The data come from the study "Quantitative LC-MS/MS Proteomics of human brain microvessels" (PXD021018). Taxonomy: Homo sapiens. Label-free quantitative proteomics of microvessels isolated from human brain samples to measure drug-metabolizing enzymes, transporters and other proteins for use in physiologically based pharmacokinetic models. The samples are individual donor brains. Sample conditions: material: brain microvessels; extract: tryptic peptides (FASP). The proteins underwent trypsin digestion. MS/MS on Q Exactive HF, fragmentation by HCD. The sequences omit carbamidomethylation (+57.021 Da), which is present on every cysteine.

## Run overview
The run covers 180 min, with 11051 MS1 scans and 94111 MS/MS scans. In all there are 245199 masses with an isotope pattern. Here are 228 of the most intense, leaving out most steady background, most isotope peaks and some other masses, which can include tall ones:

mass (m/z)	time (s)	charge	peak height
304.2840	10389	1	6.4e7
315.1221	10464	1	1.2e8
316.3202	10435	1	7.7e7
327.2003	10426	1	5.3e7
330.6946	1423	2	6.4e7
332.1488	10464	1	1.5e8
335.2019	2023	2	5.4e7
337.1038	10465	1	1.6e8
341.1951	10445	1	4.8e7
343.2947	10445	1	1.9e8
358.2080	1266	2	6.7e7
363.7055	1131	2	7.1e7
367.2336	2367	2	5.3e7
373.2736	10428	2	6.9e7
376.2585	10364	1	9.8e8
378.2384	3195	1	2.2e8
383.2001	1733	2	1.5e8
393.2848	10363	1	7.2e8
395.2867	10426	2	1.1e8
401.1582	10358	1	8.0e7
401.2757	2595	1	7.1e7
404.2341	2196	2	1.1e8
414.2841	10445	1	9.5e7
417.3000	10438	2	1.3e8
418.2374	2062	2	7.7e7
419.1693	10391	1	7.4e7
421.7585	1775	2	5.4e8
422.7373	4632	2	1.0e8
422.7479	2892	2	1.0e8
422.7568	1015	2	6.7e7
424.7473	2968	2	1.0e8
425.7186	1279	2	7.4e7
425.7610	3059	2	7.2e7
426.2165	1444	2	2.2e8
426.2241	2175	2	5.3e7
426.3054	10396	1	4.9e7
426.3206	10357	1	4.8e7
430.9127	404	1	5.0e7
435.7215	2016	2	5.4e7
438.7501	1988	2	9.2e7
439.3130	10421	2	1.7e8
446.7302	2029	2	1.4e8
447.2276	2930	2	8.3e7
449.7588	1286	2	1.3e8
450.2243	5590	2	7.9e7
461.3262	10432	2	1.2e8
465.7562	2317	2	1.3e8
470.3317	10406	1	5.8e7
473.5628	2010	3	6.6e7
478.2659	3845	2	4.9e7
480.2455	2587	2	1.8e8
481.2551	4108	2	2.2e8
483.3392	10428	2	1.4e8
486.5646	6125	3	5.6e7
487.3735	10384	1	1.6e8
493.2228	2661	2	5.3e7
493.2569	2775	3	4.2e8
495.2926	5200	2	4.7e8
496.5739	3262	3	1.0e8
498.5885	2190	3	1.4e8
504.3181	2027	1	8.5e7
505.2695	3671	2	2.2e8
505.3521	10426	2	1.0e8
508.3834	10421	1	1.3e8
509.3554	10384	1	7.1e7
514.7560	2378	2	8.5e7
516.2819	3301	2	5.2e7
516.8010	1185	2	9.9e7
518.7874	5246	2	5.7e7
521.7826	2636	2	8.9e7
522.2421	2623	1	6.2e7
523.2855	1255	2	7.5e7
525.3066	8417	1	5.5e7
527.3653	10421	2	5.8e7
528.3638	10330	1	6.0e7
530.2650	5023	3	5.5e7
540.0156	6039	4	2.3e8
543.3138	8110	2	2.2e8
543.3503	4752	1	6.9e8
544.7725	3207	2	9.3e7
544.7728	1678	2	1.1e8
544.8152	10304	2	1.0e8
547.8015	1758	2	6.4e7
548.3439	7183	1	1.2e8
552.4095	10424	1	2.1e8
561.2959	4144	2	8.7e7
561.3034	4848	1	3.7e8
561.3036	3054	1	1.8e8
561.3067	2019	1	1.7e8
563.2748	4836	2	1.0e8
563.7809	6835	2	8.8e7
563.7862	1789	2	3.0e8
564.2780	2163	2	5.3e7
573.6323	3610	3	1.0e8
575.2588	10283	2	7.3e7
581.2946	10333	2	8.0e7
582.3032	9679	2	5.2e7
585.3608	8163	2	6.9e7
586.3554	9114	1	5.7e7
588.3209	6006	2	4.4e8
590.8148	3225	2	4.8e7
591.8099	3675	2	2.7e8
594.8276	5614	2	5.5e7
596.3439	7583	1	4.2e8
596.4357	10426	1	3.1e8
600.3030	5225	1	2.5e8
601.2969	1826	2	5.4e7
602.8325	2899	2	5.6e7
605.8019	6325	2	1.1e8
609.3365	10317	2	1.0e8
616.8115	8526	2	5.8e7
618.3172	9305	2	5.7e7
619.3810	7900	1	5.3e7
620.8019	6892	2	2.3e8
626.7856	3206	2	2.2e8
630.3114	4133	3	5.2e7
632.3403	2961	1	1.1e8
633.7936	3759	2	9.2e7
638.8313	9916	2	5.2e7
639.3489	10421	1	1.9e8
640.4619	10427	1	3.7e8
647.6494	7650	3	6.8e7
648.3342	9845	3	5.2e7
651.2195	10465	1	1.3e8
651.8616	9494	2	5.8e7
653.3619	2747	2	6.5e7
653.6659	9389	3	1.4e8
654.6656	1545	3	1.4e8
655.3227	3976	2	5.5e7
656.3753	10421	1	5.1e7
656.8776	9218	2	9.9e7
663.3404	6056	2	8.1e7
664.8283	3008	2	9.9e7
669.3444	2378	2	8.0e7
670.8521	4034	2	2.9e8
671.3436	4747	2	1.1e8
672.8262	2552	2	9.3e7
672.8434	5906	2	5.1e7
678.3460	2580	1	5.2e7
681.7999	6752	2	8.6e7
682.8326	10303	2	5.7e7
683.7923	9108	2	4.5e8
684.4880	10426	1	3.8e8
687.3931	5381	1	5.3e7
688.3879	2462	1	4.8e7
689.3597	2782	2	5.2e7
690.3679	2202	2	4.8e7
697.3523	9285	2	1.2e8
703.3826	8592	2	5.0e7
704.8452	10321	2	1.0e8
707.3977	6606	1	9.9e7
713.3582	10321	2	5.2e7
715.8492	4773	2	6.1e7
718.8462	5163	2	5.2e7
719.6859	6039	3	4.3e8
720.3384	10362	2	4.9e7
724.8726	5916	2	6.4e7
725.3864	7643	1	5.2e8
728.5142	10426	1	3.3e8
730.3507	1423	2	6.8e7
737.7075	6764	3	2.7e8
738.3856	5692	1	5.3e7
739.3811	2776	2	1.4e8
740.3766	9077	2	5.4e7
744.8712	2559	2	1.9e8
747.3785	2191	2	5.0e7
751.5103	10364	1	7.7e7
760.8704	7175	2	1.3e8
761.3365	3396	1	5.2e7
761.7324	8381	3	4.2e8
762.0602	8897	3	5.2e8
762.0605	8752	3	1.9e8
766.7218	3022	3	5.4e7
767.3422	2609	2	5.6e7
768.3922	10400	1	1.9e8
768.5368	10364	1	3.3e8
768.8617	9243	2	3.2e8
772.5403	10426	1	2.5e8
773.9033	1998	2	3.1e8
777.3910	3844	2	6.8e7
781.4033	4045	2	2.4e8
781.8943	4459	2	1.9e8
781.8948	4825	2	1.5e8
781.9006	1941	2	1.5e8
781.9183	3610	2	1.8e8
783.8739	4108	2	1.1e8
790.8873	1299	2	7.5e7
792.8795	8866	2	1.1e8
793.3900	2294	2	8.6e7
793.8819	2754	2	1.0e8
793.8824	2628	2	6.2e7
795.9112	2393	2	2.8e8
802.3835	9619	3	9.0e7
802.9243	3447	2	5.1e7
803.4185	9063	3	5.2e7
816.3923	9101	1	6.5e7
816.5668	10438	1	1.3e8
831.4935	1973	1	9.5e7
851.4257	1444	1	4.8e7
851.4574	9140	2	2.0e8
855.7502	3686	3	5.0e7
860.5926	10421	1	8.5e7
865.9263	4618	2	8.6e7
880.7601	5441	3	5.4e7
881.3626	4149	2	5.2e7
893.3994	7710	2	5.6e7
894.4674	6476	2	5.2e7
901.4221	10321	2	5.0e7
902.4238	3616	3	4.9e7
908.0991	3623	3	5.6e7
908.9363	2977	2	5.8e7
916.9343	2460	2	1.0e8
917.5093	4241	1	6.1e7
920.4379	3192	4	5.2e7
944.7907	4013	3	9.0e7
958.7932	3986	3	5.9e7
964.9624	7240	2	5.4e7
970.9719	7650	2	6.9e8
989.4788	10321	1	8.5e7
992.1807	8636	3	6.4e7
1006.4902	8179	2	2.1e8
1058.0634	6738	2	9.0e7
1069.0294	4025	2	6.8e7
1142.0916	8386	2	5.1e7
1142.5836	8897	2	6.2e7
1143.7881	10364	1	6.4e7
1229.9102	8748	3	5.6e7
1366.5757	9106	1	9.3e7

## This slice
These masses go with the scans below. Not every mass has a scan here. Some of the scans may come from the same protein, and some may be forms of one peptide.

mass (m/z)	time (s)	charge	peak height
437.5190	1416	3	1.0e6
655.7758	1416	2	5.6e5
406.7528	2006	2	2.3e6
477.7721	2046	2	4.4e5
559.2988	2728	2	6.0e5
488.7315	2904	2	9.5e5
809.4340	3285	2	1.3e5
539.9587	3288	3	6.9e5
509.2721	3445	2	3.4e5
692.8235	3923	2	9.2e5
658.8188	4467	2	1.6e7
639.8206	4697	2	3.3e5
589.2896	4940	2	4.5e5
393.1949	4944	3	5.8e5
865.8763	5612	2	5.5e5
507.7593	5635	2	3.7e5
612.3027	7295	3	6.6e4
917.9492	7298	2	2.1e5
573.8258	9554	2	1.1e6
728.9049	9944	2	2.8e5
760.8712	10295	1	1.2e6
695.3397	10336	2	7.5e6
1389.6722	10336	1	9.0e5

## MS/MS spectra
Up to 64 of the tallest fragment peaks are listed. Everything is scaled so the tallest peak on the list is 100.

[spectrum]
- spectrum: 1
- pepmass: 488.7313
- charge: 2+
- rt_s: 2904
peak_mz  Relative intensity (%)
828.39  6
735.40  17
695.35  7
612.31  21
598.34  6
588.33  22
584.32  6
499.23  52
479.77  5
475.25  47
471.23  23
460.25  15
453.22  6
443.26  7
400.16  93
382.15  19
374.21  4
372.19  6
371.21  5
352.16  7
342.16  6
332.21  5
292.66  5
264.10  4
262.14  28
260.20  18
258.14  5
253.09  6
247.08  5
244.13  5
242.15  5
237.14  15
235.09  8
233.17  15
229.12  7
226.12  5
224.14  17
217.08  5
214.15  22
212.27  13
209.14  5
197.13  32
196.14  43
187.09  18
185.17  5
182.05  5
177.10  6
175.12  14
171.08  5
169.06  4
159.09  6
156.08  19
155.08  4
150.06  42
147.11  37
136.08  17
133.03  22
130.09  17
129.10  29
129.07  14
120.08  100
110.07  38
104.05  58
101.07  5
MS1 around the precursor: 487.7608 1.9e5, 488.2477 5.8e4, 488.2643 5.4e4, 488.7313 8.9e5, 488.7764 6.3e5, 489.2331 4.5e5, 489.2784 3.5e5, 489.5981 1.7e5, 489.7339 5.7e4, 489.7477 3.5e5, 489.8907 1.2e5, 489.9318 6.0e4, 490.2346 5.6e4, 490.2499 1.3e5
Peptide call: FDHVITNM, 99%
Annotation: 104.05 [imm. M], 110.07 [imm. H], 120.08 [imm. F], 150.06 [y1], 247.08 [y2-NH3], 264.10 [y2], 352.16 [int DHV], 382.15 [b3-H2O], 400.16 [b3], 471.23 [a4], 499.23 [b4], 584.32 [a5], 612.31 [b5], 695.35 [b6-H2O]

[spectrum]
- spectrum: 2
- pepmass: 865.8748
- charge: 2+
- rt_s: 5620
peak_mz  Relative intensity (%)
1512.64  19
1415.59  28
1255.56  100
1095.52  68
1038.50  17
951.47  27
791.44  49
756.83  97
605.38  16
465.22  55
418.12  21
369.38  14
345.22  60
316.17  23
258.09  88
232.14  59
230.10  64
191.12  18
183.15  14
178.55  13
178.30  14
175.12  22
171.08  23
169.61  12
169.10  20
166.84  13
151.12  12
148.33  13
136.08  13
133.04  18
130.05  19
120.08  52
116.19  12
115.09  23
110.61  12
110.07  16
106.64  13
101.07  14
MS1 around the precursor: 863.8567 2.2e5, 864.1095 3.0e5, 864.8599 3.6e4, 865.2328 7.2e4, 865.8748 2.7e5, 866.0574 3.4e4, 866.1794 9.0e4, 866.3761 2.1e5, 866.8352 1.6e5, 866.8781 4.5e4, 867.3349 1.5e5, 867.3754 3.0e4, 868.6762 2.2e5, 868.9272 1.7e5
Peptide call: FAPCCGSCGEFIIGR, 99%
Annotation: 120.08 [imm. F], 133.04 [imm. C(cam)], 169.10 [int AP], 175.12 [y1], 191.12 [a2], 230.10 [int PC-CO], 232.14 [y2], 258.09 [int PC], 316.17 [b3], 345.22 [y3], 418.12 [int PCC], 605.38 [y5], 756.83 [y13²⁺], 791.44 [y7], 951.47 [y8], 1038.50 [y9], 1095.52 [y10], 1255.56 [y11], 1415.59 [y12], 1512.64 [y13]

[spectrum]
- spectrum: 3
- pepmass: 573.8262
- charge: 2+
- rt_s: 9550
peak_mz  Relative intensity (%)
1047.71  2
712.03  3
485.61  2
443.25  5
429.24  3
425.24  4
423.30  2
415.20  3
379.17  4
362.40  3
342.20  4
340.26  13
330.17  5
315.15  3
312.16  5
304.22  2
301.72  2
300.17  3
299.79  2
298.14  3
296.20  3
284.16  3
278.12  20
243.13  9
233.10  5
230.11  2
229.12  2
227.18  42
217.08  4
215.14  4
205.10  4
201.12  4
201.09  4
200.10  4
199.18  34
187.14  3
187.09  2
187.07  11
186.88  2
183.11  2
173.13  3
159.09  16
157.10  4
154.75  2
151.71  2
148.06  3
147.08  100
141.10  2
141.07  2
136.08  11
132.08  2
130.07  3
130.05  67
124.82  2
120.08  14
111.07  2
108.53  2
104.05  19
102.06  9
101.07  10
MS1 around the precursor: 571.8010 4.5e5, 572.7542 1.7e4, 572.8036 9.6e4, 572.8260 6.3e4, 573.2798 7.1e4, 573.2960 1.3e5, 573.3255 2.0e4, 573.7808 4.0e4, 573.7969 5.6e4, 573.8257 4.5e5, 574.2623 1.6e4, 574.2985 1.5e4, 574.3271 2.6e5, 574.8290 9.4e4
Peptide call: LLLLDTVTMQ, 95%
Annotation: 101.07 [imm. Q], 104.05 [imm. M], 130.05 [y1-NH3], 147.08 [y1], 173.13 [int TV-CO], 183.11 [int TV-H2O], 199.18 [a2], 201.12 [int TV], 205.10 [int TM-CO], 217.08 [int DT], 227.18 [b2], 229.12 [int LD], 233.10 [int TM], 278.12 [y2], 312.16 [int LDT-H2O], 330.17 [int LDT], 340.26 [b3], 342.20 [int LLD], 379.17 [y3], 429.24 [int LDTV], 443.25 [int LLDT]

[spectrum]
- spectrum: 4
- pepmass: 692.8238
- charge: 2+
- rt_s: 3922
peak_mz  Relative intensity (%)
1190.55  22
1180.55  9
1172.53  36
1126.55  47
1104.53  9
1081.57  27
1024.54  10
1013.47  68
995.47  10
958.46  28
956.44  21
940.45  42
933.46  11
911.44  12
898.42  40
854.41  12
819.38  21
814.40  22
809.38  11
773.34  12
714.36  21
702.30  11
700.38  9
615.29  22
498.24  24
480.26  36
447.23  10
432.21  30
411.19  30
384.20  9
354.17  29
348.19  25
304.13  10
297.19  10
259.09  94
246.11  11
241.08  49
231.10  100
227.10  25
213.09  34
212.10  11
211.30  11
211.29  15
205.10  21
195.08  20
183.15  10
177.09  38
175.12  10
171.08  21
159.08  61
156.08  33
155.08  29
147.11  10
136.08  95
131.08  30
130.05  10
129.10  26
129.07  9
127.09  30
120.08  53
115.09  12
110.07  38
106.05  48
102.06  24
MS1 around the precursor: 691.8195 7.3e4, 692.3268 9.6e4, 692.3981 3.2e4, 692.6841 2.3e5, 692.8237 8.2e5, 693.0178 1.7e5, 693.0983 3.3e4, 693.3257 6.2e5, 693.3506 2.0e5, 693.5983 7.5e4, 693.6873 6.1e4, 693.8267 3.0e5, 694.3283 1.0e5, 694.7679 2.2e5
Peptide call: EELGFRPEYSAS, 99%
Annotation: 102.06 [a1], 106.05 [y1], 120.08 [imm. F], 136.08 [imm. Y], 159.08 [y2-H2O], 177.09 [y2], 205.10 [int GF], 227.10 [int PE], 231.10 [a2], 241.08 [b2-H2O], 246.11 [y3-H2O], 259.09 [b2], 354.17 [b3-H2O], 411.19 [b4-H2O], 714.36 [b6-H2O], 809.38 [y7], 940.45 [b8-H2O], 956.44 [y8], 958.46 [b8], 1013.47 [y9], 1126.55 [y10], 1190.55 [b10-H2O]

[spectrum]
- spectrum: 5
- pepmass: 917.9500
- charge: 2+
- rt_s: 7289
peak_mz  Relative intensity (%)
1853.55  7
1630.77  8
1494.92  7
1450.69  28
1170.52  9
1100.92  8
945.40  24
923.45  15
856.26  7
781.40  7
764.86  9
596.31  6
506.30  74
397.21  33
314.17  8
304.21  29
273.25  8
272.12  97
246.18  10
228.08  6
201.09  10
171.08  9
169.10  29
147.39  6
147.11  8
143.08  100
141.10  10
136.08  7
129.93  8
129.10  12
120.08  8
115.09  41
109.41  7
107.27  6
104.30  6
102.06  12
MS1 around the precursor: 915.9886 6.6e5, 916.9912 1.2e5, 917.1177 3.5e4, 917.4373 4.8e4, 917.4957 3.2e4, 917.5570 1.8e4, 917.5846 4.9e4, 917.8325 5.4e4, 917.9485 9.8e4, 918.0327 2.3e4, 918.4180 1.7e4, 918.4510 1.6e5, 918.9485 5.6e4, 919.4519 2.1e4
Peptide call: AAELPALDMGGTSDPYVK, 90%
Annotation: 102.06 [imm. E], 115.09 [a2], 129.10 [y1-H2O], 136.08 [imm. Y], 141.10 [int PA-CO], 143.08 [b2], 147.11 [y1], 169.10 [int PA], 201.09 [int AE], 246.18 [y2], 272.12 [b3], 314.17 [int AEL], 397.21 [int PALD], 506.30 [y4], 781.40 [b8], 923.45 [y9], 1450.69 [y14]

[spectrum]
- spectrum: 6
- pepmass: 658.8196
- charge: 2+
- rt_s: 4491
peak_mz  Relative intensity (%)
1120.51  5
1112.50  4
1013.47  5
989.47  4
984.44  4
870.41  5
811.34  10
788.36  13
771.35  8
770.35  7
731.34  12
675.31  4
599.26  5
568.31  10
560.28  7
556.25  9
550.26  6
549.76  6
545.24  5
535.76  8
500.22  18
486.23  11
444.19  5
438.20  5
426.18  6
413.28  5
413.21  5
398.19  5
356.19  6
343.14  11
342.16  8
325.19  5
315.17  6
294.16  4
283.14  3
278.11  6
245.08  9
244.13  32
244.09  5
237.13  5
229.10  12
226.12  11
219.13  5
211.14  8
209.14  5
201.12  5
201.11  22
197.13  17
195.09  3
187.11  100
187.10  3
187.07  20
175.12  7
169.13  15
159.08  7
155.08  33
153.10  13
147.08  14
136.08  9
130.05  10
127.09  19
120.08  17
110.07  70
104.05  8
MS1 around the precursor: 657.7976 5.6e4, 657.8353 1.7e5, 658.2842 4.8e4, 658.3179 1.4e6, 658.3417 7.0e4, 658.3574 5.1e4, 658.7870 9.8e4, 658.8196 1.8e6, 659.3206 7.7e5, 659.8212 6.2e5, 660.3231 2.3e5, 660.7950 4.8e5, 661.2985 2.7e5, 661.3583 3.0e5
Peptide call: VPMNTVDFGHVT, 95%
Annotation: 104.05 [imm. M], 110.07 [imm. H], 120.08 [imm. F], 169.13 [a2], 197.13 [b2], 201.12 [y2-H2O], 219.13 [y2], 294.16 [int GHV], 315.17 [int NTV], 342.16 [int FGH], 343.14 [int PMN], 356.19 [y3], 413.21 [y4], 444.19 [int PMNT], 549.76 [b10²⁺], 550.26 [b10²⁺+i], 560.28 [y5], 675.31 [y6], 989.47 [y9], 1120.51 [y10]

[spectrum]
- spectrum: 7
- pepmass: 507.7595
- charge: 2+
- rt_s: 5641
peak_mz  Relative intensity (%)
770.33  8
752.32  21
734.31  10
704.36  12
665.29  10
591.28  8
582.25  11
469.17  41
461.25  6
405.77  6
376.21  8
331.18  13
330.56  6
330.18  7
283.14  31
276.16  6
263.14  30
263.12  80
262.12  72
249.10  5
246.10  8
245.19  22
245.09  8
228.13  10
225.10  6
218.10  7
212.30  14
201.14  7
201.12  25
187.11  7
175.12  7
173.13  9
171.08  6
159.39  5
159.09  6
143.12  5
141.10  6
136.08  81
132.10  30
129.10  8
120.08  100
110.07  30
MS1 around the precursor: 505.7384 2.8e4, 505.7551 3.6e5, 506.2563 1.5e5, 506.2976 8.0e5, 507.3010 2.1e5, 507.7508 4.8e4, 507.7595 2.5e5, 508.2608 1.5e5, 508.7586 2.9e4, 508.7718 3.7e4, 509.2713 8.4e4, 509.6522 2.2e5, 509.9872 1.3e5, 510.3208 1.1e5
Peptide call: HSDELTSLL, 99%
Annotation: 110.07 [imm. H], 132.10 [y1], 225.10 [b2], 245.19 [y2], 469.17 [b4], 582.25 [b5], 665.29 [b6-H2O], 752.32 [b7-H2O], 770.33 [b7]

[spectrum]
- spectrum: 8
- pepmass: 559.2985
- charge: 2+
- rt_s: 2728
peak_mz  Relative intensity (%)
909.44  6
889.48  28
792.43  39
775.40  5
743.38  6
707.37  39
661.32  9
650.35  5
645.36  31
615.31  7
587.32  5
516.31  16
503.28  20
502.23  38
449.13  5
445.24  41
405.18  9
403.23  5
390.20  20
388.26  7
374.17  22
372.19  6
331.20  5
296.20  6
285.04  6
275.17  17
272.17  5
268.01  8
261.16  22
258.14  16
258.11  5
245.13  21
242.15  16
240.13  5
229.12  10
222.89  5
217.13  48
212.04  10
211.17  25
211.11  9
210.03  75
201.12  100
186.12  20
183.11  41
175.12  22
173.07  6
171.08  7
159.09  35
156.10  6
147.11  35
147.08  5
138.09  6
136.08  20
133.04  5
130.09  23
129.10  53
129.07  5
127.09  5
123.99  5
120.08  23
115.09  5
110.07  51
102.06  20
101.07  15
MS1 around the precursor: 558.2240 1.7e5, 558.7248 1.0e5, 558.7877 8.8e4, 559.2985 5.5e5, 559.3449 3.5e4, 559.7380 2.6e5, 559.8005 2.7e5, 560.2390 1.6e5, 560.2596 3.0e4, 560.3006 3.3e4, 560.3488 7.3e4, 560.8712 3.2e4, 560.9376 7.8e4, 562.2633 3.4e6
Peptide call: EVPFEQIQK, 99%
Annotation: 101.07 [imm. Q], 102.06 [a1], 120.08 [imm. F], 129.10 [y1-H2O], 130.09 [y1-NH3], 147.11 [y1], 201.12 [a2], 211.11 [b2-H2O], 229.12 [b2], 258.14 [y2-NH3], 275.17 [y2], 374.17 [int PFE], 388.26 [y3], 405.18 [int FEQ], 445.24 [y7²⁺], 502.23 [int PFEQ], 516.31 [y4], 615.31 [int PFEQI], 645.36 [y5], 743.38 [int PFEQIQ], 775.40 [y6-NH3], 792.43 [y6], 889.48 [y7]

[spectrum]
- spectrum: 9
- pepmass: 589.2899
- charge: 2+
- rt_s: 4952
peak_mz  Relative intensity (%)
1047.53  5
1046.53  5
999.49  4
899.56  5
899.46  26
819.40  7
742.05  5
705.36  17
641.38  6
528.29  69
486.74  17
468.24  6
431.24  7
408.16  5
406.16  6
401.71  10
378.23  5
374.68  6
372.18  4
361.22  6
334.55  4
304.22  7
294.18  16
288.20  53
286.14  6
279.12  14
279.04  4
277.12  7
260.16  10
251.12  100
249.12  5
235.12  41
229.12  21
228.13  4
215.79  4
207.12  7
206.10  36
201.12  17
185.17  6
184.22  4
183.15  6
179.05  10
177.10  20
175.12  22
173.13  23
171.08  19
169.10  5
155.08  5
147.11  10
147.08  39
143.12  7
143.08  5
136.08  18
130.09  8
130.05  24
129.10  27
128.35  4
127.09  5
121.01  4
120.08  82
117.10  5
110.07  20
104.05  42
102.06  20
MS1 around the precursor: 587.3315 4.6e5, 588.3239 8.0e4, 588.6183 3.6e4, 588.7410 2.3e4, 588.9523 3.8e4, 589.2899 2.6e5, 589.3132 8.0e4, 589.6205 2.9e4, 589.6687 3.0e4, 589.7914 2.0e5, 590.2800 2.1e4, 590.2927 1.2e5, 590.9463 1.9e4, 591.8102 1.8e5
Peptide call: MFEELPHFK, 99%
Annotation: 102.06 [imm. E], 104.05 [imm. M], 110.07 [imm. H], 120.08 [imm. F], 129.10 [y1-H2O], 130.09 [y1-NH3], 147.11 [y1], 207.12 [int PH-CO], 235.12 [int PH], 249.12 [int FE-CO], 251.12 [a2], 277.12 [int FE], 279.12 [b2], 294.18 [y2], 406.16 [int FEE], 408.16 [b3], 431.24 [y3], 528.29 [y4], 641.38 [y5], 899.46 [y7], 1046.53 [y8], 1047.53 [y8+i]

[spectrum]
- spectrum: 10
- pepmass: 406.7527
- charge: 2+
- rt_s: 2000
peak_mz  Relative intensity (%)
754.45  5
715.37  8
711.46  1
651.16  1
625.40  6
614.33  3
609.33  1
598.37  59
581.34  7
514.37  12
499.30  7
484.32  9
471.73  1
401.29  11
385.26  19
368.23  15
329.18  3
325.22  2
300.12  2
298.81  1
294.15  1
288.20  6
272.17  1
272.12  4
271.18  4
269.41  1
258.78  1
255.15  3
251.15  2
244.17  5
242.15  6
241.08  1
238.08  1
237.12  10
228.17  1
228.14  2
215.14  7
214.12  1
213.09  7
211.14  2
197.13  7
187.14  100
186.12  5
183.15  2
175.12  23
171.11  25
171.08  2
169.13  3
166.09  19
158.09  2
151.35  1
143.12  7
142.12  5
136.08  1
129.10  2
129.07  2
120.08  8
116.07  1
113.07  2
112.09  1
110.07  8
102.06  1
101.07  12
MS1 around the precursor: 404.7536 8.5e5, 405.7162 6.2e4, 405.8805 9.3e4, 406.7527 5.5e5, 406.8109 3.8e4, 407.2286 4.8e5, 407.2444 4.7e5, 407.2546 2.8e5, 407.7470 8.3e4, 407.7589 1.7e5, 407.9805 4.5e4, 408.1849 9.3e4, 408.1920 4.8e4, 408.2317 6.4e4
Peptide call: TINVPLR, 99%
Annotation: 112.09 [imm. R-NH3], 158.09 [y1-NH3], 175.12 [y1], 183.15 [int PL-CO], 186.12 [int NV-CO], 187.14 [a2], 197.13 [b2-H2O], 211.14 [int PL], 214.12 [int NV], 215.14 [b2], 228.14 [int IN], 271.18 [y2-NH3], 288.20 [y2], 329.18 [b3], 368.23 [y3-NH3], 385.26 [y3], 484.32 [y4], 581.34 [y5-NH3], 598.37 [y5], 711.46 [y6]

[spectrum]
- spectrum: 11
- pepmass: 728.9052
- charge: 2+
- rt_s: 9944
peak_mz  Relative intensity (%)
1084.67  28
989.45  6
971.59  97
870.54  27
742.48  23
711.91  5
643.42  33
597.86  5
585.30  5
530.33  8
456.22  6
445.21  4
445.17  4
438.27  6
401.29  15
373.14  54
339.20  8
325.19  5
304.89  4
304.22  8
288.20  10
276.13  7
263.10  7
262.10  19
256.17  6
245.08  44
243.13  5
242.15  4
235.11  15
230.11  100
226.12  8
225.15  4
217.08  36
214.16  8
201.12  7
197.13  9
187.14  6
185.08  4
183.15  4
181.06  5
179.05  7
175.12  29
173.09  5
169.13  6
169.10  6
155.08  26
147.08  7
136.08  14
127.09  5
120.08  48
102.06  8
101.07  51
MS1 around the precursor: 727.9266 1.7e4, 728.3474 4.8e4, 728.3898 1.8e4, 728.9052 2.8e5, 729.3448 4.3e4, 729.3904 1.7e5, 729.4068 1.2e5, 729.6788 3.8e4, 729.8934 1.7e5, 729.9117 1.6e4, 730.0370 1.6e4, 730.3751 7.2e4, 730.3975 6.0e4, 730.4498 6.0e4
Peptide call: DEQITQVLELLR, 99%
Annotation: 101.07 [imm. Q], 102.06 [imm. E], 175.12 [y1], 214.16 [int QI-CO], 217.08 [a2], 230.11 [int TQ], 242.15 [int QI], 243.13 [int LE], 245.08 [b2], 288.20 [y2], 373.14 [b3], 401.29 [y3], 530.33 [y4], 597.86 [y10-H2O²⁺], 643.42 [y5], 742.48 [y6], 870.54 [y7], 971.59 [y8], 1084.67 [y9]

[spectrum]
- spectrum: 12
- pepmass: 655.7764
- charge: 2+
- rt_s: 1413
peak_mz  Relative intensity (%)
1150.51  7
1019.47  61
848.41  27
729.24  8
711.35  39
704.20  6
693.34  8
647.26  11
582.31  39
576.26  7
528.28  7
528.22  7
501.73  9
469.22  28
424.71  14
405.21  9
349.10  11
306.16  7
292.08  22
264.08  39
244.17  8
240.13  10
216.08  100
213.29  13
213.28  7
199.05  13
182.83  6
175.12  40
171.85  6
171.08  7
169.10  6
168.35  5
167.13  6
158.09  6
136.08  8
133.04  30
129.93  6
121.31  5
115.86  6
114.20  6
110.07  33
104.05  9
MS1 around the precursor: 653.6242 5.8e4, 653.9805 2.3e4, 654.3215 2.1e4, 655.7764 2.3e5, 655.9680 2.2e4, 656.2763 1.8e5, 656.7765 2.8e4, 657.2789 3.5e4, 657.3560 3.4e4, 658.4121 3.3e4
Peptide call: CMGNHELYMR, 99%
Annotation: 104.05 [imm. M], 110.07 [imm. H], 133.04 [a1], 136.08 [imm. Y], 158.09 [y1-NH3], 175.12 [y1], 264.08 [a2], 292.08 [b2], 306.16 [y2], 349.10 [b3], 424.71 [y6²⁺], 469.22 [y3], 501.73 [y8-NH3²⁺], 582.31 [y4], 647.26 [precursor-NH3²⁺], 693.34 [y5-H2O], 711.35 [y5], 729.24 [b6], 848.41 [y6], 1019.47 [y8], 1150.51 [y9]

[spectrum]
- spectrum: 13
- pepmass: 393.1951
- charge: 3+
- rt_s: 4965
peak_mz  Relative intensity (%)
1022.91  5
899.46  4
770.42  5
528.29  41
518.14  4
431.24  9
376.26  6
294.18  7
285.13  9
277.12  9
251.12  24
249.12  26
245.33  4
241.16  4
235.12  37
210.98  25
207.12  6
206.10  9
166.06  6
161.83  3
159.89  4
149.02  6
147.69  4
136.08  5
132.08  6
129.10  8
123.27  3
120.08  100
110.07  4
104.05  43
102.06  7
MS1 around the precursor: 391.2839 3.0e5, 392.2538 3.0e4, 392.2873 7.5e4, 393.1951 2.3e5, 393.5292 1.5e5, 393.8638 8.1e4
The same neutral mass as scan 9, in a different charge state and at about the same time. Shared peaks include scan 9's y2, y3, y4 and y7.
Peptide call: MFEELPHFK, 99%
Annotation: 102.06 [imm. E], 104.05 [imm. M], 110.07 [imm. H], 120.08 [imm. F], 129.10 [y1-H2O], 207.12 [int PH-CO], 235.12 [int PH], 249.12 [int FE-CO], 251.12 [a2], 277.12 [int FE], 285.13 [int HF], 294.18 [y2], 431.24 [y3], 528.29 [y4], 770.42 [y6], 899.46 [y7]

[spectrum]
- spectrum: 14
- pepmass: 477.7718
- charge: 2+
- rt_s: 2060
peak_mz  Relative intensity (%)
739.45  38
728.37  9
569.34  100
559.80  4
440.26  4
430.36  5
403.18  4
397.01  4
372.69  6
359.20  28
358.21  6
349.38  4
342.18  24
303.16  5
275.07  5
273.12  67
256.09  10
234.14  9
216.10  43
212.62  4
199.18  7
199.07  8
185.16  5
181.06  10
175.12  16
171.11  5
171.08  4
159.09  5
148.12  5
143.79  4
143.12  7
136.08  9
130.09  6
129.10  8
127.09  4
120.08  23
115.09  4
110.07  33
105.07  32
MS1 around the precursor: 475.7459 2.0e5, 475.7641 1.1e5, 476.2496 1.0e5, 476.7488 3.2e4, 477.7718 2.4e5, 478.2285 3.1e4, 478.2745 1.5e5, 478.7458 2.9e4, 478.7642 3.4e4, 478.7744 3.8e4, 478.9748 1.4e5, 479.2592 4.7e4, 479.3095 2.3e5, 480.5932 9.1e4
Peptide call: SQGLPIPSR, 99%
Annotation: 143.12 [int GL-CO], 171.11 [int GL], 175.12 [y1], 199.07 [b2-NH3], 216.10 [b2], 256.09 [b3-NH3], 273.12 [b3], 342.18 [y3-NH3], 359.20 [y3], 569.34 [y5], 739.45 [y7]

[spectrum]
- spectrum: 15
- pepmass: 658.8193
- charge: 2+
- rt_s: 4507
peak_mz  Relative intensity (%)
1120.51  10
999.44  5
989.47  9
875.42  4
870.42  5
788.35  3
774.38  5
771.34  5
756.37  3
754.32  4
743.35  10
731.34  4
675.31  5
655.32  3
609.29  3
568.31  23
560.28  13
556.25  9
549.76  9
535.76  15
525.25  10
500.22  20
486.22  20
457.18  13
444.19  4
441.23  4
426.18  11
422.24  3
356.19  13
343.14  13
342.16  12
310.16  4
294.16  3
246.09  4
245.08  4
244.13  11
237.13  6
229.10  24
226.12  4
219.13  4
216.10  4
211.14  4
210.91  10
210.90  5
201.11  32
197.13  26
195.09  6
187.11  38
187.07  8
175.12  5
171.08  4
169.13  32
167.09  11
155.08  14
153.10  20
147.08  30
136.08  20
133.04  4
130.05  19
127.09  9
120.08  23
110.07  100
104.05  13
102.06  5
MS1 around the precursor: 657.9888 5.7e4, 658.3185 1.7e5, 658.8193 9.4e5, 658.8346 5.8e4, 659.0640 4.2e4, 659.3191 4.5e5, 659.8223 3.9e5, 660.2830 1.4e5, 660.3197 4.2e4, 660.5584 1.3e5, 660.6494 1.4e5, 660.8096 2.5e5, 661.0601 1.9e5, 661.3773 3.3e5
Same precursor as scan 6 and at about the same time. The peaks in common include that scan's b2, b10²⁺, y2, y3, y5, y6, y9 and y10.
Peptide call: VPMNTVDFGHVT, 99%
Annotation: 102.06 [y1-H2O], 104.05 [imm. M], 110.07 [imm. H], 120.08 [imm. F], 169.13 [a2], 197.13 [b2], 219.13 [y2], 294.16 [int GHV], 310.16 [b3-H2O], 342.16 [int FGH], 343.14 [int PMN], 356.19 [y3], 441.23 [int FGHV], 444.19 [int PMNT], 457.18 [int DFGH], 525.25 [b5-H2O], 549.76 [b10²⁺], 560.28 [y5], 609.29 [y11²⁺], 675.31 [y6], 756.37 [y7-H2O], 774.38 [y7], 875.42 [y8], 989.47 [y9], 1120.51 [y10]

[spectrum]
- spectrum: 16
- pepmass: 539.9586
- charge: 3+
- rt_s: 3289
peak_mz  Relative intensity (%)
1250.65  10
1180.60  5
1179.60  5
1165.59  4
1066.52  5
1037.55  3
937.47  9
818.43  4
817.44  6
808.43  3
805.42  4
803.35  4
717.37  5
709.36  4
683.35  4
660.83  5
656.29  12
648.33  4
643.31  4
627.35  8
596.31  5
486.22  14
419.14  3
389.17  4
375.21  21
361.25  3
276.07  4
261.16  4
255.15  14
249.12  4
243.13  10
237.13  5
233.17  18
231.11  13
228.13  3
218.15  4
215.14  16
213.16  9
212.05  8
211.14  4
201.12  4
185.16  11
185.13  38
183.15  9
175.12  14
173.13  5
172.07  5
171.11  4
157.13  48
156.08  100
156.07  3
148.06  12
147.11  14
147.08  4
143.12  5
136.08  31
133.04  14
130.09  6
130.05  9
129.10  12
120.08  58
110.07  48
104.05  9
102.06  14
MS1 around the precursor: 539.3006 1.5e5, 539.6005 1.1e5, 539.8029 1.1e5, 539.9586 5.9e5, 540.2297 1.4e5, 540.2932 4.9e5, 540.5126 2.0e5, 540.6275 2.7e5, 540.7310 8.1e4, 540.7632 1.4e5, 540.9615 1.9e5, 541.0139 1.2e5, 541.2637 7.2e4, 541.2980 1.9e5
Peptide call: IALETERPPQVEVH, 90%
Annotation: 102.06 [imm. E], 110.07 [imm. H], 156.08 [y1], 157.13 [a2], 185.13 [b2], 237.13 [y2-H2O], 255.15 [y2], 596.31 [y10²⁺], 660.83 [y11²⁺], 717.37 [y12²⁺], 805.42 [y7]

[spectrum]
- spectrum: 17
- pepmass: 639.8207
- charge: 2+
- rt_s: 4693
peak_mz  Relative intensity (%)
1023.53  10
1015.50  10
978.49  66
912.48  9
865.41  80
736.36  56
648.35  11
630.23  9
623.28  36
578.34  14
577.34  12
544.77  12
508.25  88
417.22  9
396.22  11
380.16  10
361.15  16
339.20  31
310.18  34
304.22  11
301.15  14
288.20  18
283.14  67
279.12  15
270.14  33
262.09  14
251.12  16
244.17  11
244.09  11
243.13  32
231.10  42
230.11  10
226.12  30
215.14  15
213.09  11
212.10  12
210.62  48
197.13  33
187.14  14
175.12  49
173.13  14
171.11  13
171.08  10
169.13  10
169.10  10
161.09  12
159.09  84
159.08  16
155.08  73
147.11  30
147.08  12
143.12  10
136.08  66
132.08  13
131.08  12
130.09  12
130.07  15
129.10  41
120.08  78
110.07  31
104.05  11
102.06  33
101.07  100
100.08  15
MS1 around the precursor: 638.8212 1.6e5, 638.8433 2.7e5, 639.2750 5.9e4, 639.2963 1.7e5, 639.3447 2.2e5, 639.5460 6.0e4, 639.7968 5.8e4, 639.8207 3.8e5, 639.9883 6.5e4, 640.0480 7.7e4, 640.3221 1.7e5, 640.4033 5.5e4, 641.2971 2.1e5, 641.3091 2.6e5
Peptide call: ATQLELDGFER, 99%
Annotation: 101.07 [imm. Q], 102.06 [imm. E], 120.08 [imm. F], 155.08 [b2-H2O], 175.12 [y1], 283.14 [b3-H2O], 301.15 [b3], 396.22 [b4-H2O], 508.25 [y4], 544.77 [y9-H2O²⁺], 623.28 [y5], 736.36 [y6], 865.41 [y7], 978.49 [y8]

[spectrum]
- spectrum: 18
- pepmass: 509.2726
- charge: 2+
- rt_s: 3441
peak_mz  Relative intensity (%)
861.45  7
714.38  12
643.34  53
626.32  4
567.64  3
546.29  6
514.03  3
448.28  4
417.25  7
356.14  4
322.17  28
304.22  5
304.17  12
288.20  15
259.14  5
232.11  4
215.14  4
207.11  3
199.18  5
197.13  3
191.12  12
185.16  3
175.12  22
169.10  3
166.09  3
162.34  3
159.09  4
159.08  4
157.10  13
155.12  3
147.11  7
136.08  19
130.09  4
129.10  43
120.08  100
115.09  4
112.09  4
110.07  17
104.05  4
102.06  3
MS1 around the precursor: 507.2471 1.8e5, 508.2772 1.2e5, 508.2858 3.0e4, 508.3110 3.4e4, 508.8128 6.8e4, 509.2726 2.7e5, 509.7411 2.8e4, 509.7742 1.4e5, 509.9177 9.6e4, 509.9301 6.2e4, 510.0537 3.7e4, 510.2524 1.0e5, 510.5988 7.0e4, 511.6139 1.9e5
Peptide call: GVFAPEELR, 99%
Annotation: 102.06 [imm. E], 112.09 [imm. R-NH3], 120.08 [imm. F], 129.10 [a2], 157.10 [b2], 169.10 [int AP], 175.12 [y1], 288.20 [y2], 304.17 [b3], 322.17 [y5²⁺], 356.14 [int PEE], 417.25 [y3], 546.29 [y4], 626.32 [y5-NH3], 643.34 [y5], 714.38 [y6], 861.45 [y7]

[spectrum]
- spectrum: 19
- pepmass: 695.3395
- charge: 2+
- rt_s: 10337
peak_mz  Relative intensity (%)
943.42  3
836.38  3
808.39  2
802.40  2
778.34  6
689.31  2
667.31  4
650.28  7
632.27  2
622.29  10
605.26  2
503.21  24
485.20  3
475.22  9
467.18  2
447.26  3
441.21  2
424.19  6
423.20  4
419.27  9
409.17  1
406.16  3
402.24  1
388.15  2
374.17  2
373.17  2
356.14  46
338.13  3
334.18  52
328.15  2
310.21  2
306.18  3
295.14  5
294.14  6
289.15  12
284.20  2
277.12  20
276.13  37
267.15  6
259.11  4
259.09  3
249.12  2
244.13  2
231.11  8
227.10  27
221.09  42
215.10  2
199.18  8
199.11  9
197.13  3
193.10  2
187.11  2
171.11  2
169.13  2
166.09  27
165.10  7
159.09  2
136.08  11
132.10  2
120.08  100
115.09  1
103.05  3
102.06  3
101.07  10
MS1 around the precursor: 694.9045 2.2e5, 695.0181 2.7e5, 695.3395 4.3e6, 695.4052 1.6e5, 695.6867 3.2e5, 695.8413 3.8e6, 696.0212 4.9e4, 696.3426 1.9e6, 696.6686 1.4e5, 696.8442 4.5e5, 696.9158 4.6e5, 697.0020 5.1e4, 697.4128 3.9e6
Peptide call: YGLIPEEFFQF, 99%
Annotation: 101.07 [imm. Q], 102.06 [imm. E], 120.08 [imm. F], 136.08 [imm. Y], 166.09 [y1], 171.11 [int GL], 193.10 [a2], 199.11 [int PE-CO], 221.09 [b2], 227.10 [int PE], 259.09 [int EE], 267.15 [int FF-CO], 276.13 [y2-H2O], 277.12 [y2-NH3], 284.20 [int GLI], 294.14 [y2], 295.14 [int FF], 306.18 [a3], 334.18 [b3], 338.13 [int PEE-H2O], 356.14 [int PEE], 388.15 [int EEF-H2O], 406.16 [int EEF], 419.27 [a4], 423.20 [y3-H2O], 424.19 [y3-NH3], 441.21 [y3], 447.26 [b4], 503.21 [int PEEF], 650.28 [int PEEFF], 778.34 [int PEEFFQ], 802.40 [b7], 943.42 [y7]

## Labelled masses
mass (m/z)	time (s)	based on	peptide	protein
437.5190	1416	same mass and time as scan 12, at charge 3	CMGNHELYMR	MSN (or a close relative)
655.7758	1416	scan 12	CMGNHELYMR	MSN (or a close relative)
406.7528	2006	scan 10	TINVPLR	C1QB
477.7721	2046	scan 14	SQGLPIPSR	MEPE
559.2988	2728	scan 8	EVPFEQIQK	SYT1
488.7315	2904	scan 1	FDHVITNM	C1QB
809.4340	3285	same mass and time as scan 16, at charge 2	IALETERPPQVEVH	CHRDL1
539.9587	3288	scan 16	IALETERPPQVEVH	CHRDL1
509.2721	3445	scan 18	GVFAPEELR	MRI1
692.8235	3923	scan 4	EELGFRPEYSAS	PARP1
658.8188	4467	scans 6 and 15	VPMNTVDFGHVT	SYT1
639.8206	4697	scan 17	ATQLELDGFER	RAD50
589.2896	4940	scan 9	MFEELPHFK	CHRDL1
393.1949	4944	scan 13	MFEELPHFK	CHRDL1
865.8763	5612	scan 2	FAPCCGSCGEFIIGR	LIMS2
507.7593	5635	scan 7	HSDELTSLL	RAD50
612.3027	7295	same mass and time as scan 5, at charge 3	AAELPALDMGGTSDPYVK	SYT1 (or a close relative)
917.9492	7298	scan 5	AAELPALDMGGTSDPYVK	SYT1 (or a close relative)
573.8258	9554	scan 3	LLLLDTVTMQ	COPG1
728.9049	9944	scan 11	DEQITQVLELLR	GIMAP8
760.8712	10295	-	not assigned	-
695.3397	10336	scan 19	YGLIPEEFFQF	ATP5PB
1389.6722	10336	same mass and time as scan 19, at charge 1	YGLIPEEFFQF	ATP5PB

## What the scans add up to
- Scans 1 and 10: 2 peptides of Complement C1q subcomponent subunit B (C1QB, P02746). These scans cover residues 129-135 and 142-149 of its 253 residues.
- Scans 5, 6, 8 and 15: 3 peptides of Synaptotagmin-1 (SYT1, P21579). These scans cover residues 166-183, 246-257 and 347-355 of its 422 residues. 1 of the peptides could also come from a close relative.
- Scans 7 and 17: 2 peptides of DNA repair protein RAD50 (RAD50, Q92878). These scans cover residues 375-385 and 559-567 of its 1312 residues.
- Scans 9, 13 and 16: 2 peptides of Chordin-like protein 1 (CHRDL1, Q9BU40). These scans cover residues 364-377 and 398-406 of its 456 residues.